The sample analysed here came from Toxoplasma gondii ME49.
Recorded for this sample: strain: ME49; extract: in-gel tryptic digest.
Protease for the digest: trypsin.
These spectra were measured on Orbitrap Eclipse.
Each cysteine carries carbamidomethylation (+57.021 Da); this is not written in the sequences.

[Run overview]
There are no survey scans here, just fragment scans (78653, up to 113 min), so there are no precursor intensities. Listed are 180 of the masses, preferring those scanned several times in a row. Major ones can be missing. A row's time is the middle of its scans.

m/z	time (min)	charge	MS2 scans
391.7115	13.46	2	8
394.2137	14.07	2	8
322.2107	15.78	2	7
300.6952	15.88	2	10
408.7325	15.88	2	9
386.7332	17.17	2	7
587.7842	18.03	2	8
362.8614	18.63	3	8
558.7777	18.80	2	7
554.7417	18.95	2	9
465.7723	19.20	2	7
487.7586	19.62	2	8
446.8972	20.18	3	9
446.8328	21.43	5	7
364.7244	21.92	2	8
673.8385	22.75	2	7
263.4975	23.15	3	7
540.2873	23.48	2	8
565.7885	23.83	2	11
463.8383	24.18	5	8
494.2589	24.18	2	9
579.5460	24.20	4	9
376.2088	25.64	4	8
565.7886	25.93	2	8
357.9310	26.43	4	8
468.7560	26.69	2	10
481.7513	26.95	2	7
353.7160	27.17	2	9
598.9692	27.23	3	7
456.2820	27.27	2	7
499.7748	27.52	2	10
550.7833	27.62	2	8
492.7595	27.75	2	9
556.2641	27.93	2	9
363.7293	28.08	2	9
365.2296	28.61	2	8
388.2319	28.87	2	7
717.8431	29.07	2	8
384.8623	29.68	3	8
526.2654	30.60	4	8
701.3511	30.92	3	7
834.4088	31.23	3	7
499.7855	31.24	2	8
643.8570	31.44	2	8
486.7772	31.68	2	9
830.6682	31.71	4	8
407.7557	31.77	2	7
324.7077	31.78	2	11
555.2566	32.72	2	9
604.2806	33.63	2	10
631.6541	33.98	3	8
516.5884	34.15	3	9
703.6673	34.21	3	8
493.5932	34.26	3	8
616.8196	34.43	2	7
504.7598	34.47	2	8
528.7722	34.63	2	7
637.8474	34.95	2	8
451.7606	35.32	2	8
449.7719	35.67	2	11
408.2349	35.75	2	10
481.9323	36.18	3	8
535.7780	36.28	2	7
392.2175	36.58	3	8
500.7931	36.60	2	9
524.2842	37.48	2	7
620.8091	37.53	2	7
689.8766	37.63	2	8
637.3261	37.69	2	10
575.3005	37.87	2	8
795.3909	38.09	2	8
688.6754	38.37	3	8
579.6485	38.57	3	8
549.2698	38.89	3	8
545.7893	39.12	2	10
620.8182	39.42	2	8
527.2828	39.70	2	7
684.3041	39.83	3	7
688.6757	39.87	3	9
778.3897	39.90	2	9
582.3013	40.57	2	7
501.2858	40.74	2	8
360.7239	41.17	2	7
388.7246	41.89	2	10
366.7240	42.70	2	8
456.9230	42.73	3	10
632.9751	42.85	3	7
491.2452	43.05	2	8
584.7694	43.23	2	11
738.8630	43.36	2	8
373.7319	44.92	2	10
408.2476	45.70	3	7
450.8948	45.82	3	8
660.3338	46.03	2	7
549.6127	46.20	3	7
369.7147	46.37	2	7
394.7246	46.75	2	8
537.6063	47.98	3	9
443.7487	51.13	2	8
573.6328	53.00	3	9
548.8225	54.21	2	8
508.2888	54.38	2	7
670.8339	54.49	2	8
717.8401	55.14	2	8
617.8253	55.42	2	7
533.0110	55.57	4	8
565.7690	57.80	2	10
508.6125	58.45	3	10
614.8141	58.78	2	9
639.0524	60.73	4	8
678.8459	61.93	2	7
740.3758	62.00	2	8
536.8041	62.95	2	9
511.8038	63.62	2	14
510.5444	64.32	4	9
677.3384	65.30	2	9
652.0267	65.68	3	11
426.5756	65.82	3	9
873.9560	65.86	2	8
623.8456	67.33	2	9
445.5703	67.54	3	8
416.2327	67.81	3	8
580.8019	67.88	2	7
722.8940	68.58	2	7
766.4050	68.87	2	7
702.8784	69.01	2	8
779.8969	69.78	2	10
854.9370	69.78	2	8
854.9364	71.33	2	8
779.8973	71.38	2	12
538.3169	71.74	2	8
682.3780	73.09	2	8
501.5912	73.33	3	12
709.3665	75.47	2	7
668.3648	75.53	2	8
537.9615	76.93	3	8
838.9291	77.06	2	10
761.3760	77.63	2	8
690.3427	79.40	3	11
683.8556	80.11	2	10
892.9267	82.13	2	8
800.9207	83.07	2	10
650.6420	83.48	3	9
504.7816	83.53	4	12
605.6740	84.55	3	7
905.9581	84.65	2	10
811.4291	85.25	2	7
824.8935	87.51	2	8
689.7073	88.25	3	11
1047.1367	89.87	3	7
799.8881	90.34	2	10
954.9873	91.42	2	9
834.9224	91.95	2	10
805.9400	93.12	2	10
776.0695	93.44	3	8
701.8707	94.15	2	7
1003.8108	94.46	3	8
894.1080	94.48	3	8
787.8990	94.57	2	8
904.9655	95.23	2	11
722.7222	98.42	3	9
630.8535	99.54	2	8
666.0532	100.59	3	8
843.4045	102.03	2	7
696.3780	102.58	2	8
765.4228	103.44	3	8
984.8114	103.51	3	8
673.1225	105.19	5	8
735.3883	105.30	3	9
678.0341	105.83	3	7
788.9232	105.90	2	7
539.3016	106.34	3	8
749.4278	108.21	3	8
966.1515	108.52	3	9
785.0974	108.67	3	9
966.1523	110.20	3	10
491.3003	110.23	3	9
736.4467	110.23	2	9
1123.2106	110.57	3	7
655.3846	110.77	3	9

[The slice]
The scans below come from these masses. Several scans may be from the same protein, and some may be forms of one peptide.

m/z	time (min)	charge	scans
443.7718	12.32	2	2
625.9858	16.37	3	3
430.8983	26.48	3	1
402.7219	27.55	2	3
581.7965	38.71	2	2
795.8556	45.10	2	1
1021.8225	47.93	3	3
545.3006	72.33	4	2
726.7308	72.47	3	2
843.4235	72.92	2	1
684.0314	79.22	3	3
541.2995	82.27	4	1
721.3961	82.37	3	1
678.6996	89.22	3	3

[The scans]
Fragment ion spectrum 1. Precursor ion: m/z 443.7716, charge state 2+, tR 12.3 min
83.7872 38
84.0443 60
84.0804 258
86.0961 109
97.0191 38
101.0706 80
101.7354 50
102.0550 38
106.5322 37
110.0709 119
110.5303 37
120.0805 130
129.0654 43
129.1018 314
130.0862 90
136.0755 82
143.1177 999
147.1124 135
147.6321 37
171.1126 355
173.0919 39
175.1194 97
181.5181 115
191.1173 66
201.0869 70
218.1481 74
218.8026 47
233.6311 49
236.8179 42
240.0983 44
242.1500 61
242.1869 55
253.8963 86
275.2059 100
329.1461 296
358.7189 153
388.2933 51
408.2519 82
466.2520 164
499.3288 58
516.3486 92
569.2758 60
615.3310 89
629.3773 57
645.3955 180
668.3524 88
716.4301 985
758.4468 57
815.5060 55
Best candidate: AVAEQLKK, high, 99%
Source protein: Nuclear transport factor 2 (Ntf2) domain-containing protein (TGME49_243960, S8GF98)
Ion assignments: 143.1177 a2, 716.4301 y6, 171.1126 b2, 129.1018 y1-H2O, 329.1461 int(AEQ), 84.0804 imm(K-NH3), 645.3955 y5, 358.7189 y6 2+, 147.1124 y1, 86.0961 imm(L/I), 275.2059 y2, 516.3486 y4, 130.0862 y1-NH3, 408.2519 y7 2+, 101.0706 imm(Q), 201.0869 int(AE), 242.1500 b3, 84.0443 imm(E-H2O), 499.3288 y4-NH3, 815.5060 y7, 242.1869 int(LK), 388.2933 y3, 173.0919 int(AE-CO), 102.0550 imm(E)

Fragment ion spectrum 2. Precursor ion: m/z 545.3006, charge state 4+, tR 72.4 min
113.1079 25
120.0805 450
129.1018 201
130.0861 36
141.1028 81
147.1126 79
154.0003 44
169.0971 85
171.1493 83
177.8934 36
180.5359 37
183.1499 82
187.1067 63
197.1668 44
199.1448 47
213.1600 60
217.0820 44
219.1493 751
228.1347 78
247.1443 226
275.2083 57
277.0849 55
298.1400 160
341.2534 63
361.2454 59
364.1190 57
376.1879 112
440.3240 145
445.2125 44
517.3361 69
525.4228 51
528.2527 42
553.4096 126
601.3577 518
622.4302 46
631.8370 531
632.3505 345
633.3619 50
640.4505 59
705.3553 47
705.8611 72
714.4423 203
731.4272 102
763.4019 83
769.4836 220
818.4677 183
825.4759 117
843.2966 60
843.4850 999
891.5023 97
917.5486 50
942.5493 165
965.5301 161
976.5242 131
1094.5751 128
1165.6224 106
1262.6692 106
Best candidate: KLVVLSEM[Oxidation]PAEFSVDELKK, high, 99%
Source protein: Nuclear transport factor 2 (Ntf2) domain-containing protein (TGME49_243960, S8GF98)
Ion assignments: 631.8370 y11 2+, 120.0805 imm(F), 769.4836 b7, 129.1018 y1-H2O, 818.4677 y7, 965.5301 y8, 298.1400 int(PAE), 440.3240 b4, 1094.5751 y9, 553.4096 b5, 1165.6224 y10, 1262.6692 y11, 731.4272 y6, 147.1126 y1, 705.8611 y12 2+ M+1, 517.3361 y4, 341.2534 b3, 640.4505 b6, 364.1190 int(SEM[Oxidation]), 275.2083 y2, 705.3553 y12 2+, 622.4302 b6-H2O, 445.2125 int(PAEF), 130.0861 y1-NH3

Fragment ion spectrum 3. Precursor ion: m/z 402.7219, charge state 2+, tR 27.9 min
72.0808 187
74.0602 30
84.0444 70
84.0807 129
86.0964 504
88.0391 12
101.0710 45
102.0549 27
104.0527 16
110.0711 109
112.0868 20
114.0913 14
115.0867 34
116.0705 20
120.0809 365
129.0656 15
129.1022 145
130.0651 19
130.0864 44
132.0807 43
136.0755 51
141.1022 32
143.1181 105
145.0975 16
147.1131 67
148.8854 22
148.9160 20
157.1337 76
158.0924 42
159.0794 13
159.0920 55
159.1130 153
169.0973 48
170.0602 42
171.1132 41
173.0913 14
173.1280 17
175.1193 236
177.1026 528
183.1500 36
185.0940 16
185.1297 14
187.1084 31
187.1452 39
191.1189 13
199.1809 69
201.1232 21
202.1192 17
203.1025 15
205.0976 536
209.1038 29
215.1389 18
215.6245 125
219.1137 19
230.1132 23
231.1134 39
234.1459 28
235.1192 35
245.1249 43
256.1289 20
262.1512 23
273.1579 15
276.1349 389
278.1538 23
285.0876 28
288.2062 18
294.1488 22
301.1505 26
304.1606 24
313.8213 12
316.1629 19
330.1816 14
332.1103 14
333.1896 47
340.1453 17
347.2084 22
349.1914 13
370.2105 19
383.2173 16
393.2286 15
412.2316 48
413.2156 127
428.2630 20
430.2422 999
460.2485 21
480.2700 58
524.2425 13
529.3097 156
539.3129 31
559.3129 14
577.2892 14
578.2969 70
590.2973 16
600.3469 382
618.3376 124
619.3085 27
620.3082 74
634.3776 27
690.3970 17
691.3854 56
Best candidate: GFAVPASR, high, 99%
Source protein: Nuclear transport factor 2 (Ntf2) domain-containing protein (TGME49_243960, S8GF98)
Ion assignments: 430.2422 y4, 205.0976 b2, 177.1026 a2, 276.1349 b3, 600.3469 y6, 120.0809 imm(F), 175.1193 y1, 72.0808 imm(V), 529.3097 y5, 413.2156 y4-NH3, 215.6245 y4 2+, 143.1181 int(AV-CO), 412.2316 y4-H2O, 169.0973 int(PA), 333.1896 y3, 245.1249 y2-NH3, 158.0924 y1-NH3, 171.1132 int(AV), 141.1022 int(PA-CO), 262.1512 y2, 256.1289 int(PAS), 112.0868 imm(R-NH3), 219.1137 int(FA), 316.1629 y3-NH3, 191.1189 int(FA-CO)

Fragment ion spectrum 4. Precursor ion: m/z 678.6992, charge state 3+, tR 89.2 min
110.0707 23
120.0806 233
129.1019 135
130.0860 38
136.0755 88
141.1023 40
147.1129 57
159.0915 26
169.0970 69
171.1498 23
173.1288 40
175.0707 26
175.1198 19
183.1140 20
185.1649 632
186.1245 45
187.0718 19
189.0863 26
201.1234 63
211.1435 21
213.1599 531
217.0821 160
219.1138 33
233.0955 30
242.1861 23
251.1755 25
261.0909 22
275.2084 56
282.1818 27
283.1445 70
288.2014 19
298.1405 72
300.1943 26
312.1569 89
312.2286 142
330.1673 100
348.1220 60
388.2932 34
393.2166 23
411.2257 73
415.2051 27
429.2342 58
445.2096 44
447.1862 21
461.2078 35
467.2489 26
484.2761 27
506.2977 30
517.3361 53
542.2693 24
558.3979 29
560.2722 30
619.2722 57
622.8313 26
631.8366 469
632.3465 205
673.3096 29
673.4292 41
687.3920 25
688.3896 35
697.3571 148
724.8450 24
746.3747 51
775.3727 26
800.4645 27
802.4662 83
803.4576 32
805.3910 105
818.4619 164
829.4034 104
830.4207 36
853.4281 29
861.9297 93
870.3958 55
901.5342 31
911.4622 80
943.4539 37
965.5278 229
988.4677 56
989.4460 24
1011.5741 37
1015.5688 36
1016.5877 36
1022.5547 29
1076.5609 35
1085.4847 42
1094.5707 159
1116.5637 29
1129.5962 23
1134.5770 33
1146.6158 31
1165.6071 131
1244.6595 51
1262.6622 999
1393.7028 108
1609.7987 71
Against scan 2, the neutral mass is about 144.10 Da lighter. Shared peaks include scan 2's y2, y4, y7, y8, y9, y10, y11 and y11 2+.
Best candidate: LVVLSEMPAEFSVDELKK, high, 99%
Source protein: Nuclear transport factor 2 (Ntf2) domain-containing protein (TGME49_243960, S8GF98)
Ion assignments: 1262.6622 y11, 185.1649 a2, 213.1599 b2, 631.8366 y11 2+, 120.0806 imm(F), 965.5278 y8, 818.4619 y7, 217.0821 int(SE), 1094.5707 y9, 697.3571 y12 2+, 312.2286 b3, 129.1019 y1-H2O, 1165.6071 y10, 1393.7028 y12, 805.3910 y14 2+, 330.1673 int(LSE), 861.9297 y15 2+, 312.1569 int(LSE-H2O), 911.4622 y16 2+, 298.1405 int(PAE), 1609.7987 y14, 169.0970 int(PA), 201.1234 int(LS), 348.1220 int(SEM), 429.2342 int(VLSE), 147.1129 y1, 275.2084 y2, 517.3361 y4, 1244.6595 y11-H2O, 445.2096 int(PAEF), 141.1023 int(PA-CO), 173.1288 int(LS-CO), 130.0860 y1-NH3, 1076.5609 y9-H2O, 461.2078 int(LSEM), 388.2932 y3, 233.0955 int(EM-CO), 853.4281 y15-NH3 2+, 282.1818 int(VLS-H2O), 300.1943 int(VLS), 622.8313 y11-H2O 2+, 189.0863 int(SE-CO), 242.1861 int(LK), 261.0909 int(EM), 183.1140 int(LS-H2O)

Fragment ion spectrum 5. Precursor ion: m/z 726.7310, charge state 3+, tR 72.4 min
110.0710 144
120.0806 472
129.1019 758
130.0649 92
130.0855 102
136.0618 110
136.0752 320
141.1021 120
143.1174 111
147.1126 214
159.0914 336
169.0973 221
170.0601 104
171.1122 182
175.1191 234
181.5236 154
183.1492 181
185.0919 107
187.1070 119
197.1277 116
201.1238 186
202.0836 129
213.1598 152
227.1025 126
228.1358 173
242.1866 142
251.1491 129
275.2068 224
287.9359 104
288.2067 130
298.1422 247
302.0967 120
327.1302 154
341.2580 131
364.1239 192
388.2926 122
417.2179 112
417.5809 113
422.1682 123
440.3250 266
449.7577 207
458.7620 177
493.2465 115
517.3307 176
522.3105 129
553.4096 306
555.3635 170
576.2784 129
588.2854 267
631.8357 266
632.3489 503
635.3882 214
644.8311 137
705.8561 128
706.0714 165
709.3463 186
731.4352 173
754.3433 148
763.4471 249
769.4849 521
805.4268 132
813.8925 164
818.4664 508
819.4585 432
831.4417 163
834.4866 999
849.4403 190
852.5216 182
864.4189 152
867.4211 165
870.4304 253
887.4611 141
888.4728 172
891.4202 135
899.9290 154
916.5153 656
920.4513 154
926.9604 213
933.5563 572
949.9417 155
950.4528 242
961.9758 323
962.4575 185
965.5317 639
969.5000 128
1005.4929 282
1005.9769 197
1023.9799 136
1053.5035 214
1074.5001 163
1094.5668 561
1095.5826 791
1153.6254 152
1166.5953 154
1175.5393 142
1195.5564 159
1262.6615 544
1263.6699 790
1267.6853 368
The same neutral mass as scan 2, at another charge and at about the same time. The peaks in common include that scan's y2, y4, y6, y7, y8, y9, y11 and y11 2+.
Best candidate: KLVVLSEM[Oxidation]PAEFSVDELKK, high, 99%
Source protein: Nuclear transport factor 2 (Ntf2) domain-containing protein (TGME49_243960, S8GF98)
Ion assignments: 1263.6699 y11 M+1, 129.1019 y1-H2O, 916.5153 b8, 965.5317 y8, 1094.5668 y9, 1262.6615 y11, 769.4849 b7, 818.4664 y7, 632.3489 y5, 120.0806 imm(F), 553.4096 b5, 440.3250 b4, 631.8357 y11 2+, 298.1422 int(PAE), 275.2068 y2, 147.1126 y1, 449.7577 b8-H2O 2+, 852.5216 b8-CH4SO, 458.7620 b8 2+, 517.3307 y4, 731.4352 y6, 831.4417 b15 2+, 242.1866 b2, 341.2580 b3, 388.2926 y3, 130.0855 y1-NH3

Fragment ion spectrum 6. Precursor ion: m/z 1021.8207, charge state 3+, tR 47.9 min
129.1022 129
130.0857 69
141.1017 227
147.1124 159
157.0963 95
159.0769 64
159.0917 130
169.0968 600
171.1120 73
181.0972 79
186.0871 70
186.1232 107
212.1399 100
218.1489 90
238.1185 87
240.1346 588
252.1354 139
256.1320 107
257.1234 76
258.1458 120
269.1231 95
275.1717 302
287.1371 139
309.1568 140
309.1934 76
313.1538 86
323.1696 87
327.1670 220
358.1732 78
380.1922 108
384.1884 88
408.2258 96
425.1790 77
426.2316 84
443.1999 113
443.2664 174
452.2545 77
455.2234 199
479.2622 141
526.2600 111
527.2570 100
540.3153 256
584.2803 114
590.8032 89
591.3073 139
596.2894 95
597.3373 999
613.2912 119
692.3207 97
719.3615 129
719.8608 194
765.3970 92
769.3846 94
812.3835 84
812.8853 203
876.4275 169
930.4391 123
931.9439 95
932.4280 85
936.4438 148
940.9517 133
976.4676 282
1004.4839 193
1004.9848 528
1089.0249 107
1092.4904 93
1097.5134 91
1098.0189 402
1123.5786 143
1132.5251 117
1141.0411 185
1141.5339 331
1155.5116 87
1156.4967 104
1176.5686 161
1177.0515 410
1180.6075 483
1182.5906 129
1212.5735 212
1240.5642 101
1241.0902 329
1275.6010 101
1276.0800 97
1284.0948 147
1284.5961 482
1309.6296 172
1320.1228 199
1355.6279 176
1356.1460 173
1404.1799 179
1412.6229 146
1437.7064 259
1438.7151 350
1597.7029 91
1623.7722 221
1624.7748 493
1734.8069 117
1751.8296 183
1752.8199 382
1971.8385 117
Best candidate: VGTPAASGAASWGAQGAGEGAEGPTRGDGPPAGAK, high, 99%
Source protein: Nuclear transport factor 2 (Ntf2) domain-containing protein (TGME49_243960, S8GF98)
Ion assignments: 597.3373 y7, 240.1346 b3-H2O, 1180.6075 y13, 1752.8199 y20 M+1, 1438.7151 y16 M+1, 1141.5339 y25 2+ M+1, 275.1717 y3, 1437.7064 y16, 540.3153 y6, 1623.7722 y18, 327.1670 int(GTPA), 455.2234 int(PAASGA), 719.8608 y16 2+ M+1, 1004.4839 y23 2+, 1141.0411 y25 2+, 1751.8296 y20, 443.2664 y5, 1309.6296 y14, 876.4275 y20 2+, 1176.5686 b27 2+, 147.1124 y1, 1284.0948 y29 2+, 1123.5786 y12, 479.2622 b6-H2O, 252.1354 int(GPP), 287.1371 int(AASG), 159.0917 imm(W), 129.1022 a2, 719.3615 y16 2+, 258.1458 b3, 1132.5251 y25-NH3 2+, 1734.8069 y20-NH3, 584.2803 int(PTRGDG), 1089.0249 y24-NH3 2+, 1275.6010 y29-NH3 2+, 1240.5642 y28 2+, 527.2570 int(PTRGD), 408.2258 b5-H2O, 157.0963 b2, 931.9439 y21-NH3 2+, 769.3846 y9, 765.3970 b10-H2O, 1097.5134 y24 2+, 218.1489 y2, 590.8032 y13 2+, 384.1884 int(PAASG), 323.1696 int(GPPA), 426.2316 b5, 812.3835 y18 2+, 257.1234 int(GAQ), 186.0871 int(GAG), 130.0857 y1-NH3

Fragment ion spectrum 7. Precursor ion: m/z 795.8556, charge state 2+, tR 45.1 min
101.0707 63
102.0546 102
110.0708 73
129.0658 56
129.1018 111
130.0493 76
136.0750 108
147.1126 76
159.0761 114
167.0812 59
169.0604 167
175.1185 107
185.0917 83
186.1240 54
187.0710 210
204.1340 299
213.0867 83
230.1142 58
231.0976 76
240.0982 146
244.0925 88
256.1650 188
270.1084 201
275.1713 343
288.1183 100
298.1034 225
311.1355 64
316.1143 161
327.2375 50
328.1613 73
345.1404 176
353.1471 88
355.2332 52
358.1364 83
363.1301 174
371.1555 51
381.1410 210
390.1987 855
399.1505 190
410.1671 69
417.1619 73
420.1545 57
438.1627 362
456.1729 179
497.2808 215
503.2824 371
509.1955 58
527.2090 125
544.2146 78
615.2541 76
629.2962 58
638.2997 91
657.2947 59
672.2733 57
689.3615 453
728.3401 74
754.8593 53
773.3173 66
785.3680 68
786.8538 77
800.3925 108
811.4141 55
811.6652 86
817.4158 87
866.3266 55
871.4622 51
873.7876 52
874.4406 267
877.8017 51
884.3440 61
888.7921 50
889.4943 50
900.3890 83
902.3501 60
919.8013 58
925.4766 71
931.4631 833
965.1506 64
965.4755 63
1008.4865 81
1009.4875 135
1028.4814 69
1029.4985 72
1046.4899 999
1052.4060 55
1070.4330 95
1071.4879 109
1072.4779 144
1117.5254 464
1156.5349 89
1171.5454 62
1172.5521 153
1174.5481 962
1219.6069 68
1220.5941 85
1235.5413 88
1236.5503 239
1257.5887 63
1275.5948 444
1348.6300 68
Best candidate: EGETGADGGQWIDAGK, high, 99%
Source protein: Nuclear transport factor 2 (Ntf2) domain-containing protein (TGME49_243960, S8GF98)
Ion assignments: 1046.4899 y10, 1174.5481 y12, 390.1987 y4, 931.4631 y9, 1117.5254 y11, 689.3615 y6, 1275.5948 y13, 503.2824 y5, 275.1713 y3, 204.1340 y2, 874.4406 y8, 298.1034 b3-H2O, 187.0710 b2, 399.1505 b4-H2O, 456.1729 b5-H2O, 345.1404 int(GETG), 169.0604 b2-H2O, 316.1143 b3, 527.2090 b6-H2O, 159.0761 a2, 129.1018 y1-H2O, 800.3925 y7-NH3, 102.0546 a1, 288.1183 a3, 638.2997 y13 2+, 1156.5349 y12-H2O, 244.0925 int(GAD), 817.4158 y7, 213.0867 int(ET-H2O), 358.1364 int(DGGQ), 786.8538 precursor-H2O 2+, 147.1126 y1, 231.0976 int(ET), 417.1619 b4, 1028.4814 y10-H2O, 101.0707 imm(Q), 1257.5887 y13-H2O, 884.3440 b10-H2O, 902.3501 b10, 629.2962 y13-H2O 2+, 230.1142 int(TGA), 129.0658 int(GA), 186.1240 y2-H2O

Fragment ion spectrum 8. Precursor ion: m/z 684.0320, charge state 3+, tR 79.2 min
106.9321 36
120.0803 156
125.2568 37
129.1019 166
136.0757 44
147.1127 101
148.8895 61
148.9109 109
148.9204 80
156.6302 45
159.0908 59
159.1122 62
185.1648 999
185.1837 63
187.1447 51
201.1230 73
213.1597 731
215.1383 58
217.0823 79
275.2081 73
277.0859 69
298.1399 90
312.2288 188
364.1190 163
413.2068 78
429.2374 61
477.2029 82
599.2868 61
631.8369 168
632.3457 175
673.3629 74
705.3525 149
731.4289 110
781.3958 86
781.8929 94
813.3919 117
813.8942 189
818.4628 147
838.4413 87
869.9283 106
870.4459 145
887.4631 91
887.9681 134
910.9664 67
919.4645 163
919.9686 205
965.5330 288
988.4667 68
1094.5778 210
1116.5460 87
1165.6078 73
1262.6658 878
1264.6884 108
Compared with scan 4, this peptide measures about 16.00 Da heavier. Shared peaks include that scan's y1, y2, y7, y8, y9, y10, y11 and y11 2+. Shifted by that mass, divided by the ion's charge: that scan's y12 2+ to 705.3525, y14 2+ to 813.3919, y15 2+ to 869.9283, y16 2+ to 919.4645.
Best candidate: LVVLSEM[Oxidation]PAEFSVDELKK, high, 99%
Source protein: Nuclear transport factor 2 (Ntf2) domain-containing protein (TGME49_243960, S8GF98)
Ion assignments: 185.1648 a2, 1262.6658 y11, 213.1597 b2, 965.5330 y8, 1094.5778 y9, 919.9686 y16 2+ M+1, 813.8942 y14 2+ M+1, 312.2288 b3, 631.8369 y11 2+, 129.1019 y1-H2O, 919.4645 y16 2+, 364.1190 int(SEM[Oxidation]), 120.0803 imm(F), 705.3525 y12 2+, 818.4628 y7, 887.9681 y16-CH4SO 2+ M+1, 813.3919 y14 2+, 731.4289 y6, 869.9283 y15 2+, 147.1127 y1, 781.8929 y14-CH4SO 2+ M+1, 887.4631 y16-CH4SO 2+, 298.1399 int(PAE), 781.3958 y14-CH4SO 2+, 477.2029 int(LSEM[Oxidation]), 217.0823 int(SE), 201.1230 int(LS), 1165.6078 y10, 275.2081 y2, 277.0859 int(EM[Oxidation]), 429.2374 int(VLSE)

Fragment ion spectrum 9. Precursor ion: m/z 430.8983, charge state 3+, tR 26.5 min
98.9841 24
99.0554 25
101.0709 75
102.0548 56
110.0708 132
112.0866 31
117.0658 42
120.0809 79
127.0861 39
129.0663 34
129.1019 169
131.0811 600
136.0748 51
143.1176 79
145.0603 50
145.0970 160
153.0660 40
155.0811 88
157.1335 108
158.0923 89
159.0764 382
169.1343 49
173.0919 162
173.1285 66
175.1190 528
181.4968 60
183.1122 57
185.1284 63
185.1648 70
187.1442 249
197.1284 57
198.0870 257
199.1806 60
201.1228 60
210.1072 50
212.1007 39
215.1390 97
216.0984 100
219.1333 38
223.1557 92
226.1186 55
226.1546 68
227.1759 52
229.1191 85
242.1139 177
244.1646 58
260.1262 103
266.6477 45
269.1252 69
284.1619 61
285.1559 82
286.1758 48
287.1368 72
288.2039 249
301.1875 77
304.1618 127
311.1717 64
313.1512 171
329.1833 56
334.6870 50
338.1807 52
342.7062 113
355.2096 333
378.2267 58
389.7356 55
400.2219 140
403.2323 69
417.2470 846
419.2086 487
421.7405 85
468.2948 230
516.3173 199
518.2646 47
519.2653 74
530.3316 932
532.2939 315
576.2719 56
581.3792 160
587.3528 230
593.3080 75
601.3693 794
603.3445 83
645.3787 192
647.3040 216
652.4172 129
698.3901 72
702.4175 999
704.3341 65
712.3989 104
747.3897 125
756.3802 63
Best candidate: KFNEGQAVEIR, high, 99%
Source protein: Nuclear transport factor 2 (Ntf2) domain-containing protein (TGME49_243960, S8GF98)
Ion assignments: 417.2470 y3, 175.1190 y1, 288.2039 y2, 587.3528 y5, 516.3173 y4, 400.2219 y3-NH3, 158.0923 y1-NH3, 120.0809 imm(F), 101.0709 imm(Q), 519.2653 b4, 698.3901 y6-NH3, 704.3341 b6, 576.2719 b5, 102.0548 imm(E), 112.0866 imm(R-NH3)
Likely co-fragmented peptide: SATAILER, charge 2, m/z 430.75; its peaks: 159.0764 b2, 260.1262 b3, 304.1618 y2, 530.3316 y4, 601.3693 y5, 702.4175 y6

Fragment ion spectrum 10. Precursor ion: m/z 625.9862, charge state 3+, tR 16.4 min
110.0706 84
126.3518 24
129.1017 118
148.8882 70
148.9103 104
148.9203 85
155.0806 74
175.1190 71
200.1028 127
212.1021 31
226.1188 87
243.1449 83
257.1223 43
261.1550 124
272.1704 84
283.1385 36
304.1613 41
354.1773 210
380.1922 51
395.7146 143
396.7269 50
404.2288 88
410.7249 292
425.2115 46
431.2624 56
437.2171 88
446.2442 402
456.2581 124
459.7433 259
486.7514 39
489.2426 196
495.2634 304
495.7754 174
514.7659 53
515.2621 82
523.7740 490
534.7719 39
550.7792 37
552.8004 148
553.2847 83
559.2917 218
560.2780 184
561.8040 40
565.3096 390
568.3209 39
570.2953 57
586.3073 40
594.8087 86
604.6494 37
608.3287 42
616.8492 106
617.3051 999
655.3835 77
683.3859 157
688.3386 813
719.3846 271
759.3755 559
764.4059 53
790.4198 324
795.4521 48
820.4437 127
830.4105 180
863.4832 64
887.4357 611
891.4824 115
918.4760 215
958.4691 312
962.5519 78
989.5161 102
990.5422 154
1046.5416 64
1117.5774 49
Best candidate: KGPGGPAPGAQAGAAAGAGQER, high, 98%
Source protein: Nuclear transport factor 2 (Ntf2) domain-containing protein (TGME49_243960, S8GF98)
Ion assignments: 617.3051 y6, 688.3386 y7, 887.4357 y10, 759.3755 y8, 523.7740 b13 2+, 565.3096 b7, 790.4198 b10, 958.4691 y11, 495.2634 b12 2+, 719.3846 b9, 459.7433 b11 2+, 559.2917 b14 2+, 918.4760 b11, 354.1773 int(PGAQ), 489.2426 y4, 560.2780 y5, 830.4105 y9, 395.7146 b10 2+, 200.1028 int(AQ), 989.5161 b12, 226.1188 int(GPA), 594.8087 b15 2+, 515.2621 b13-NH3 2+, 155.0806 int(GP), 175.1190 y1, 1046.5416 b13, 514.7659 b13-H2O 2+, 380.1922 y8 2+, 1117.5774 b14, 425.2115 int(PGAQA), 257.1223 int(GAQ), 304.1613 y2, 486.7514 b12-NH3 2+, 550.7792 b14-NH3 2+, 283.1385 int(GGPA), 212.1021 int(GPG)
Likely co-fragmented peptide: RALDNLHAVNK, charge 2, m/z 625.85; its peaks: 261.1550 y2, 431.2624 y4, 456.2581 b4, 568.3209 y5, 683.3859 b6, 795.4521 y7, 820.4437 b7, 891.4824 b8

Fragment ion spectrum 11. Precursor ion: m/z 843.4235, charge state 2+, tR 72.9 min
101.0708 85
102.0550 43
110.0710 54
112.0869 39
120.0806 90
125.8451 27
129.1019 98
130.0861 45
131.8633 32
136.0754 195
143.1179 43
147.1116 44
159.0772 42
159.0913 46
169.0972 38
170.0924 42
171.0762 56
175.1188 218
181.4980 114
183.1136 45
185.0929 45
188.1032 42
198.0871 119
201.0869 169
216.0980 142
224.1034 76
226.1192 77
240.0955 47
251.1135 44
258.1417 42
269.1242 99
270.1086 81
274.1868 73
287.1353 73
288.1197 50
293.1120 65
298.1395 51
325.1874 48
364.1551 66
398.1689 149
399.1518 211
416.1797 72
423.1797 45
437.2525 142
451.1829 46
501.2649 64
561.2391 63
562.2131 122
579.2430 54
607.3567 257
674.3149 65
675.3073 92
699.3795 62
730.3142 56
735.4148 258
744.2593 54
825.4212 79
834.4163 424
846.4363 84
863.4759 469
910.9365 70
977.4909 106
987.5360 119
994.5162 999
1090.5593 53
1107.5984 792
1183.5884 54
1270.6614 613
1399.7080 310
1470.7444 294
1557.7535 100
Best candidate: QSAEYLMQQGLYVR, high, 99%
Source protein: Nuclear transport factor 2 (Ntf2) domain-containing protein (TGME49_243960, S8GF98)
Ion assignments: 994.5162 y8, 1107.5984 y9, 1270.6614 y10, 863.4759 y7, 834.4163 precursor-H2O 2+, 1399.7080 y11, 1470.7444 y12, 735.4148 y6, 607.3567 y5, 175.1188 y1, 399.1518 b4-NH3, 136.0754 imm(Y), 201.0869 int(AE), 398.1689 b4-H2O, 437.2525 y3, 216.0980 b2, 562.2131 b5-NH3, 198.0871 b2-H2O, 977.4909 y8-NH3, 269.1242 b3-H2O, 101.0708 a1, 270.1086 b3-NH3, 287.1353 b3, 274.1868 y2, 416.1797 b4, 674.3149 b6-H2O, 293.1120 int(EY), 579.2430 b5, 288.1197 int(SAE), 451.1829 int(SAEY), 102.0550 imm(E), 188.1032 a2, 159.0772 int(SA), 112.0869 imm(R-NH3)

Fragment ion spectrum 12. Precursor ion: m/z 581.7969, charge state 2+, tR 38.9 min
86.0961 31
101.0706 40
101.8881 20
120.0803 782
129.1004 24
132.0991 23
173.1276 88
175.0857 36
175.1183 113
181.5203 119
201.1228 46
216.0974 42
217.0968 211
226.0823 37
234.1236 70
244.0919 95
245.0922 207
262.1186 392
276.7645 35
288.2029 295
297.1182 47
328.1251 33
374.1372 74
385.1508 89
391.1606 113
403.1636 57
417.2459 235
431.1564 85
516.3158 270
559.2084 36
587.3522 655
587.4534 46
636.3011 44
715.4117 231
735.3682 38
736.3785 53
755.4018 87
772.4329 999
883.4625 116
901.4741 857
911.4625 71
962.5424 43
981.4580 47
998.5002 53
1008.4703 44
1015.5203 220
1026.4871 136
Compared with scan 9, the neutral mass is about 128.09 Da lighter. Shared peaks include that scan's y1, y2, y3, y4 and y5.
Best candidate: FNEGQAVEIR, high, 99%
Source protein: Nuclear transport factor 2 (Ntf2) domain-containing protein (TGME49_243960, S8GF98)
Ion assignments: 772.4329 y7, 901.4741 y8, 120.0803 imm(F), 587.3522 y5, 262.1186 b2, 288.2029 y2, 516.3158 y4, 417.2459 y3, 715.4117 y6, 1015.5203 y9, 245.0922 b2-NH3, 883.4625 y8-H2O, 175.1183 y1, 391.1606 b3, 244.0919 int(NE), 755.4018 y7-NH3, 431.1564 b4-NH3, 374.1372 b3-NH3, 234.1236 a2, 998.5002 y9-NH3, 216.0974 int(NE-CO), 101.0706 imm(Q), 226.0823 int(NE-H2O), 86.0961 imm(L/I)

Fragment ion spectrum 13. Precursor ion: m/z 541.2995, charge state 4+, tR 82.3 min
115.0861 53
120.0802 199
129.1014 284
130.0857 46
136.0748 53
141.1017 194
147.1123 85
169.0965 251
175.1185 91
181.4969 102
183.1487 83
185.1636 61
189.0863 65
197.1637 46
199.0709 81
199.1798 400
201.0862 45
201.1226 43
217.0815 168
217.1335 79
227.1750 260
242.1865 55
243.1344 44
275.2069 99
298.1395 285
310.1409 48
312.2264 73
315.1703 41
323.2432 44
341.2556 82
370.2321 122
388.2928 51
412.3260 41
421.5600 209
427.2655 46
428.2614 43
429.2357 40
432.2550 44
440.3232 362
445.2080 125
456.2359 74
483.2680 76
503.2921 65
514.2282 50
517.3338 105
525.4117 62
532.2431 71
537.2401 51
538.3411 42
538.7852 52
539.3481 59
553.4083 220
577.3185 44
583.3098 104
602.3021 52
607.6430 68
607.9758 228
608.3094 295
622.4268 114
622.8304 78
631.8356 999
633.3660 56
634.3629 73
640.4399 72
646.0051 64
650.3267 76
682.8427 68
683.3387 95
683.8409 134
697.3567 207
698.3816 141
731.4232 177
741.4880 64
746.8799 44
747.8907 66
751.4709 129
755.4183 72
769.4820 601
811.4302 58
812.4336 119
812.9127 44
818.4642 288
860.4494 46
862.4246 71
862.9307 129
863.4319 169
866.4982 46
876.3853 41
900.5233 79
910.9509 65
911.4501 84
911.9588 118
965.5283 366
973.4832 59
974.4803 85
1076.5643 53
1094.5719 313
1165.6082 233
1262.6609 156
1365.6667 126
Against scan 5, the neutral mass is about 16.00 Da lighter. The peaks in common include scan 5's y3, y4, y6, y7, y8, y9, y11 and y11 2+. Moved by the same mass: scan 5's b8 to 900.5233.
Best candidate: KLVVLSEMPAEFSVDELKK, high, 99%
Source protein: Nuclear transport factor 2 (Ntf2) domain-containing protein (TGME49_243960, S8GF98)
Ion assignments: 631.8356 y11 2+, 769.4820 b7, 965.5283 y8, 440.3232 b4, 1094.5719 y9, 608.3094 y16 3+ M+1, 818.4642 y7, 298.1395 int(PAE), 129.1014 y1-H2O, 169.0965 int(PA), 1165.6082 y10, 607.9758 y16 3+, 553.4083 b5, 421.5600 y11 3+, 697.3567 y12 2+, 120.0802 imm(F), 141.1017 int(PA-CO), 731.4232 y6, 217.0815 int(SE), 1262.6609 y11, 751.4709 b7-H2O, 445.2080 int(PAEF), 622.4268 b6-H2O, 517.3338 y4, 583.3098 y10 2+, 275.2069 y2, 147.1123 y1, 341.2556 b3, 199.0709 int(SE-H2O), 900.5233 b8, 622.8304 y11-H2O 2+, 483.2680 y8 2+, 456.2359 y16 4+, 312.2264 int(LVV), 640.4399 b6, 532.2431 int(PAEFS), 189.0863 int(SE-CO), 741.4880 a7, 525.4117 a5, 242.1865 b2, 1076.5643 y9-H2O, 538.7852 y9-H2O 2+, 388.2928 y3, 130.0857 y1-NH3, 201.0862 int(AE), 323.2432 b3-H2O, 243.1344 int(EL), 201.1226 int(LS), 412.3260 a4, 429.2357 int(VLSE)

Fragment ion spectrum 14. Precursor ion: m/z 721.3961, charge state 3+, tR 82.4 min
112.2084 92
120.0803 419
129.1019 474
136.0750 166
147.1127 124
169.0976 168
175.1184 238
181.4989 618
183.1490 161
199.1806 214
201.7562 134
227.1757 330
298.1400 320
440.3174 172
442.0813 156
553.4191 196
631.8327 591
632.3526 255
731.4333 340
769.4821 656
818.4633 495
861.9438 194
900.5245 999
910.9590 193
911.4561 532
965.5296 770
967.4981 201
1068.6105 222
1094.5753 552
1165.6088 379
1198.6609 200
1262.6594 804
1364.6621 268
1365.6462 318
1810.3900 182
Same neutral mass as scan 13, at another charge and at about the same time. Shared peaks include scan 13's y1, y6, y7, y8, y9, y10, y11 and y11 2+.
Best candidate: KLVVLSEMPAEFSVDELKK, high, 99%
Source protein: Nuclear transport factor 2 (Ntf2) domain-containing protein (TGME49_243960, S8GF98)
Ion assignments: 900.5245 b8, 1262.6594 y11, 965.5296 y8, 769.4821 b7, 631.8327 y11 2+, 1094.5753 y9, 911.4561 y16 2+, 818.4633 y7, 129.1019 y1-H2O, 120.0803 imm(F), 1165.6088 y10, 731.4333 y6, 298.1400 int(PAE), 632.3526 y5, 1068.6105 b10, 861.9438 y15 2+, 440.3174 b4, 169.0976 int(PA), 147.1127 y1

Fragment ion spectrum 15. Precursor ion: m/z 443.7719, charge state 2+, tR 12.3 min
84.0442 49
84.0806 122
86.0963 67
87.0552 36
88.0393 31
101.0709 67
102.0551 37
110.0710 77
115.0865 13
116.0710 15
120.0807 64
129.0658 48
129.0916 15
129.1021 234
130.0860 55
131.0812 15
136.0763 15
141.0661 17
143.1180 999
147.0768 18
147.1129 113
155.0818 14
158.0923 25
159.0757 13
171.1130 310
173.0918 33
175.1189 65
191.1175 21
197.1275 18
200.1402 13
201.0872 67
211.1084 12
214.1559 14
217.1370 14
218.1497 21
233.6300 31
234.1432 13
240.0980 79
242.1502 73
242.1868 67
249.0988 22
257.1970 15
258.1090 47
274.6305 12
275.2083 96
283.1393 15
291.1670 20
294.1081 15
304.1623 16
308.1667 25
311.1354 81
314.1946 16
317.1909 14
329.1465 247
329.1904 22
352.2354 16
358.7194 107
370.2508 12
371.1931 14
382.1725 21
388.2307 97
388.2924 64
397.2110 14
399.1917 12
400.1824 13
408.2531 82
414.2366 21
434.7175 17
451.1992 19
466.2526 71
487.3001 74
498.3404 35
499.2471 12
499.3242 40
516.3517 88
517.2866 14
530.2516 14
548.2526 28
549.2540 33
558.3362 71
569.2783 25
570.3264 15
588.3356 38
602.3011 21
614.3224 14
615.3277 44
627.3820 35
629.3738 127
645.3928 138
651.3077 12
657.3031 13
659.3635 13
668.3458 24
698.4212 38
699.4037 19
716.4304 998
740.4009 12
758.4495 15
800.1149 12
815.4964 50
The same precursor as scan 1 and at about the same time. Shared peaks include that scan's y2, y3, y4, y5, y6, y6 2+, y7 and y7 2+.
Best candidate: AVAEQLKK, high, 99%
Source protein: Nuclear transport factor 2 (Ntf2) domain-containing protein (TGME49_243960, S8GF98)
Ion assignments: 143.1180 a2, 716.4304 y6, 171.1130 b2, 329.1465 int(AEQ), 129.1021 y1-H2O, 645.3928 y5, 84.0806 imm(K-NH3), 147.1129 y1, 358.7194 y6 2+, 275.2083 y2, 516.3517 y4, 408.2531 y7 2+, 311.1354 int(AEQ-H2O), 240.0980 int(EQ-H2O), 242.1502 b3, 242.1868 int(LK), 201.0872 int(AE), 101.0709 imm(Q), 86.0963 imm(L/I), 388.2924 y3, 130.0860 y1-NH3, 815.4964 y7, 84.0442 imm(E-H2O), 258.1090 int(EQ), 499.3242 y4-NH3, 698.4212 y6-H2O, 102.0551 imm(E), 498.3404 y4-H2O, 627.3820 y5-H2O, 173.0918 int(AE-CO), 699.4037 y6-NH3, 314.1946 y5-H2O 2+, 257.1970 y2-H2O, 214.1559 a3, 371.1931 b4, 499.2471 b5

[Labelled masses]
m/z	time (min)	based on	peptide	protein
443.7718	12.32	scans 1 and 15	AVAEQLKK	Nuclear transport factor 2 (Ntf2) domain-containing protein (S8GF98)
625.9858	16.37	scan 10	KGPGGPAPGAQAGAAAGAGQER	Nuclear transport factor 2 (Ntf2) domain-containing protein (S8GF98)
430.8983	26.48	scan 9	KFNEGQAVEIR	Nuclear transport factor 2 (Ntf2) domain-containing protein (S8GF98)
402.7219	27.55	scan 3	GFAVPASR	Nuclear transport factor 2 (Ntf2) domain-containing protein (S8GF98)
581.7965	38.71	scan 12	FNEGQAVEIR	Nuclear transport factor 2 (Ntf2) domain-containing protein (S8GF98)
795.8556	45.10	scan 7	EGETGADGGQWIDAGK	Nuclear transport factor 2 (Ntf2) domain-containing protein (S8GF98)
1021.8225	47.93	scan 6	VGTPAASGAASWGAQGAGEGAEGPTRGDGPPAGAK	Nuclear transport factor 2 (Ntf2) domain-containing protein (S8GF98)
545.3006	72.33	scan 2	KLVVLSEM[Oxidation]PAEFSVDELKK	Nuclear transport factor 2 (Ntf2) domain-containing protein (S8GF98)
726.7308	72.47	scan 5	KLVVLSEM[Oxidation]PAEFSVDELKK	Nuclear transport factor 2 (Ntf2) domain-containing protein (S8GF98)
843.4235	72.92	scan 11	QSAEYLMQQGLYVR	Nuclear transport factor 2 (Ntf2) domain-containing protein (S8GF98)
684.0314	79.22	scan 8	LVVLSEM[Oxidation]PAEFSVDELKK	Nuclear transport factor 2 (Ntf2) domain-containing protein (S8GF98)
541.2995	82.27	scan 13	KLVVLSEMPAEFSVDELKK	Nuclear transport factor 2 (Ntf2) domain-containing protein (S8GF98)
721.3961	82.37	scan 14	KLVVLSEMPAEFSVDELKK	Nuclear transport factor 2 (Ntf2) domain-containing protein (S8GF98)
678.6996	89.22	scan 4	LVVLSEMPAEFSVDELKK	Nuclear transport factor 2 (Ntf2) domain-containing protein (S8GF98)

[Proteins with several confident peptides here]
- Scans 1, 2, 3, 4, 5, 6, 7, 8, 9, 10, 11, 12, 13, 14 and 15: 10 peptides of Nuclear transport factor 2 (Ntf2) domain-containing protein (TGME49_243960, S8GF98). These scans cover residues 517-524, 549-620, 638-651, 729-744 and 747-768 of its 797 residues.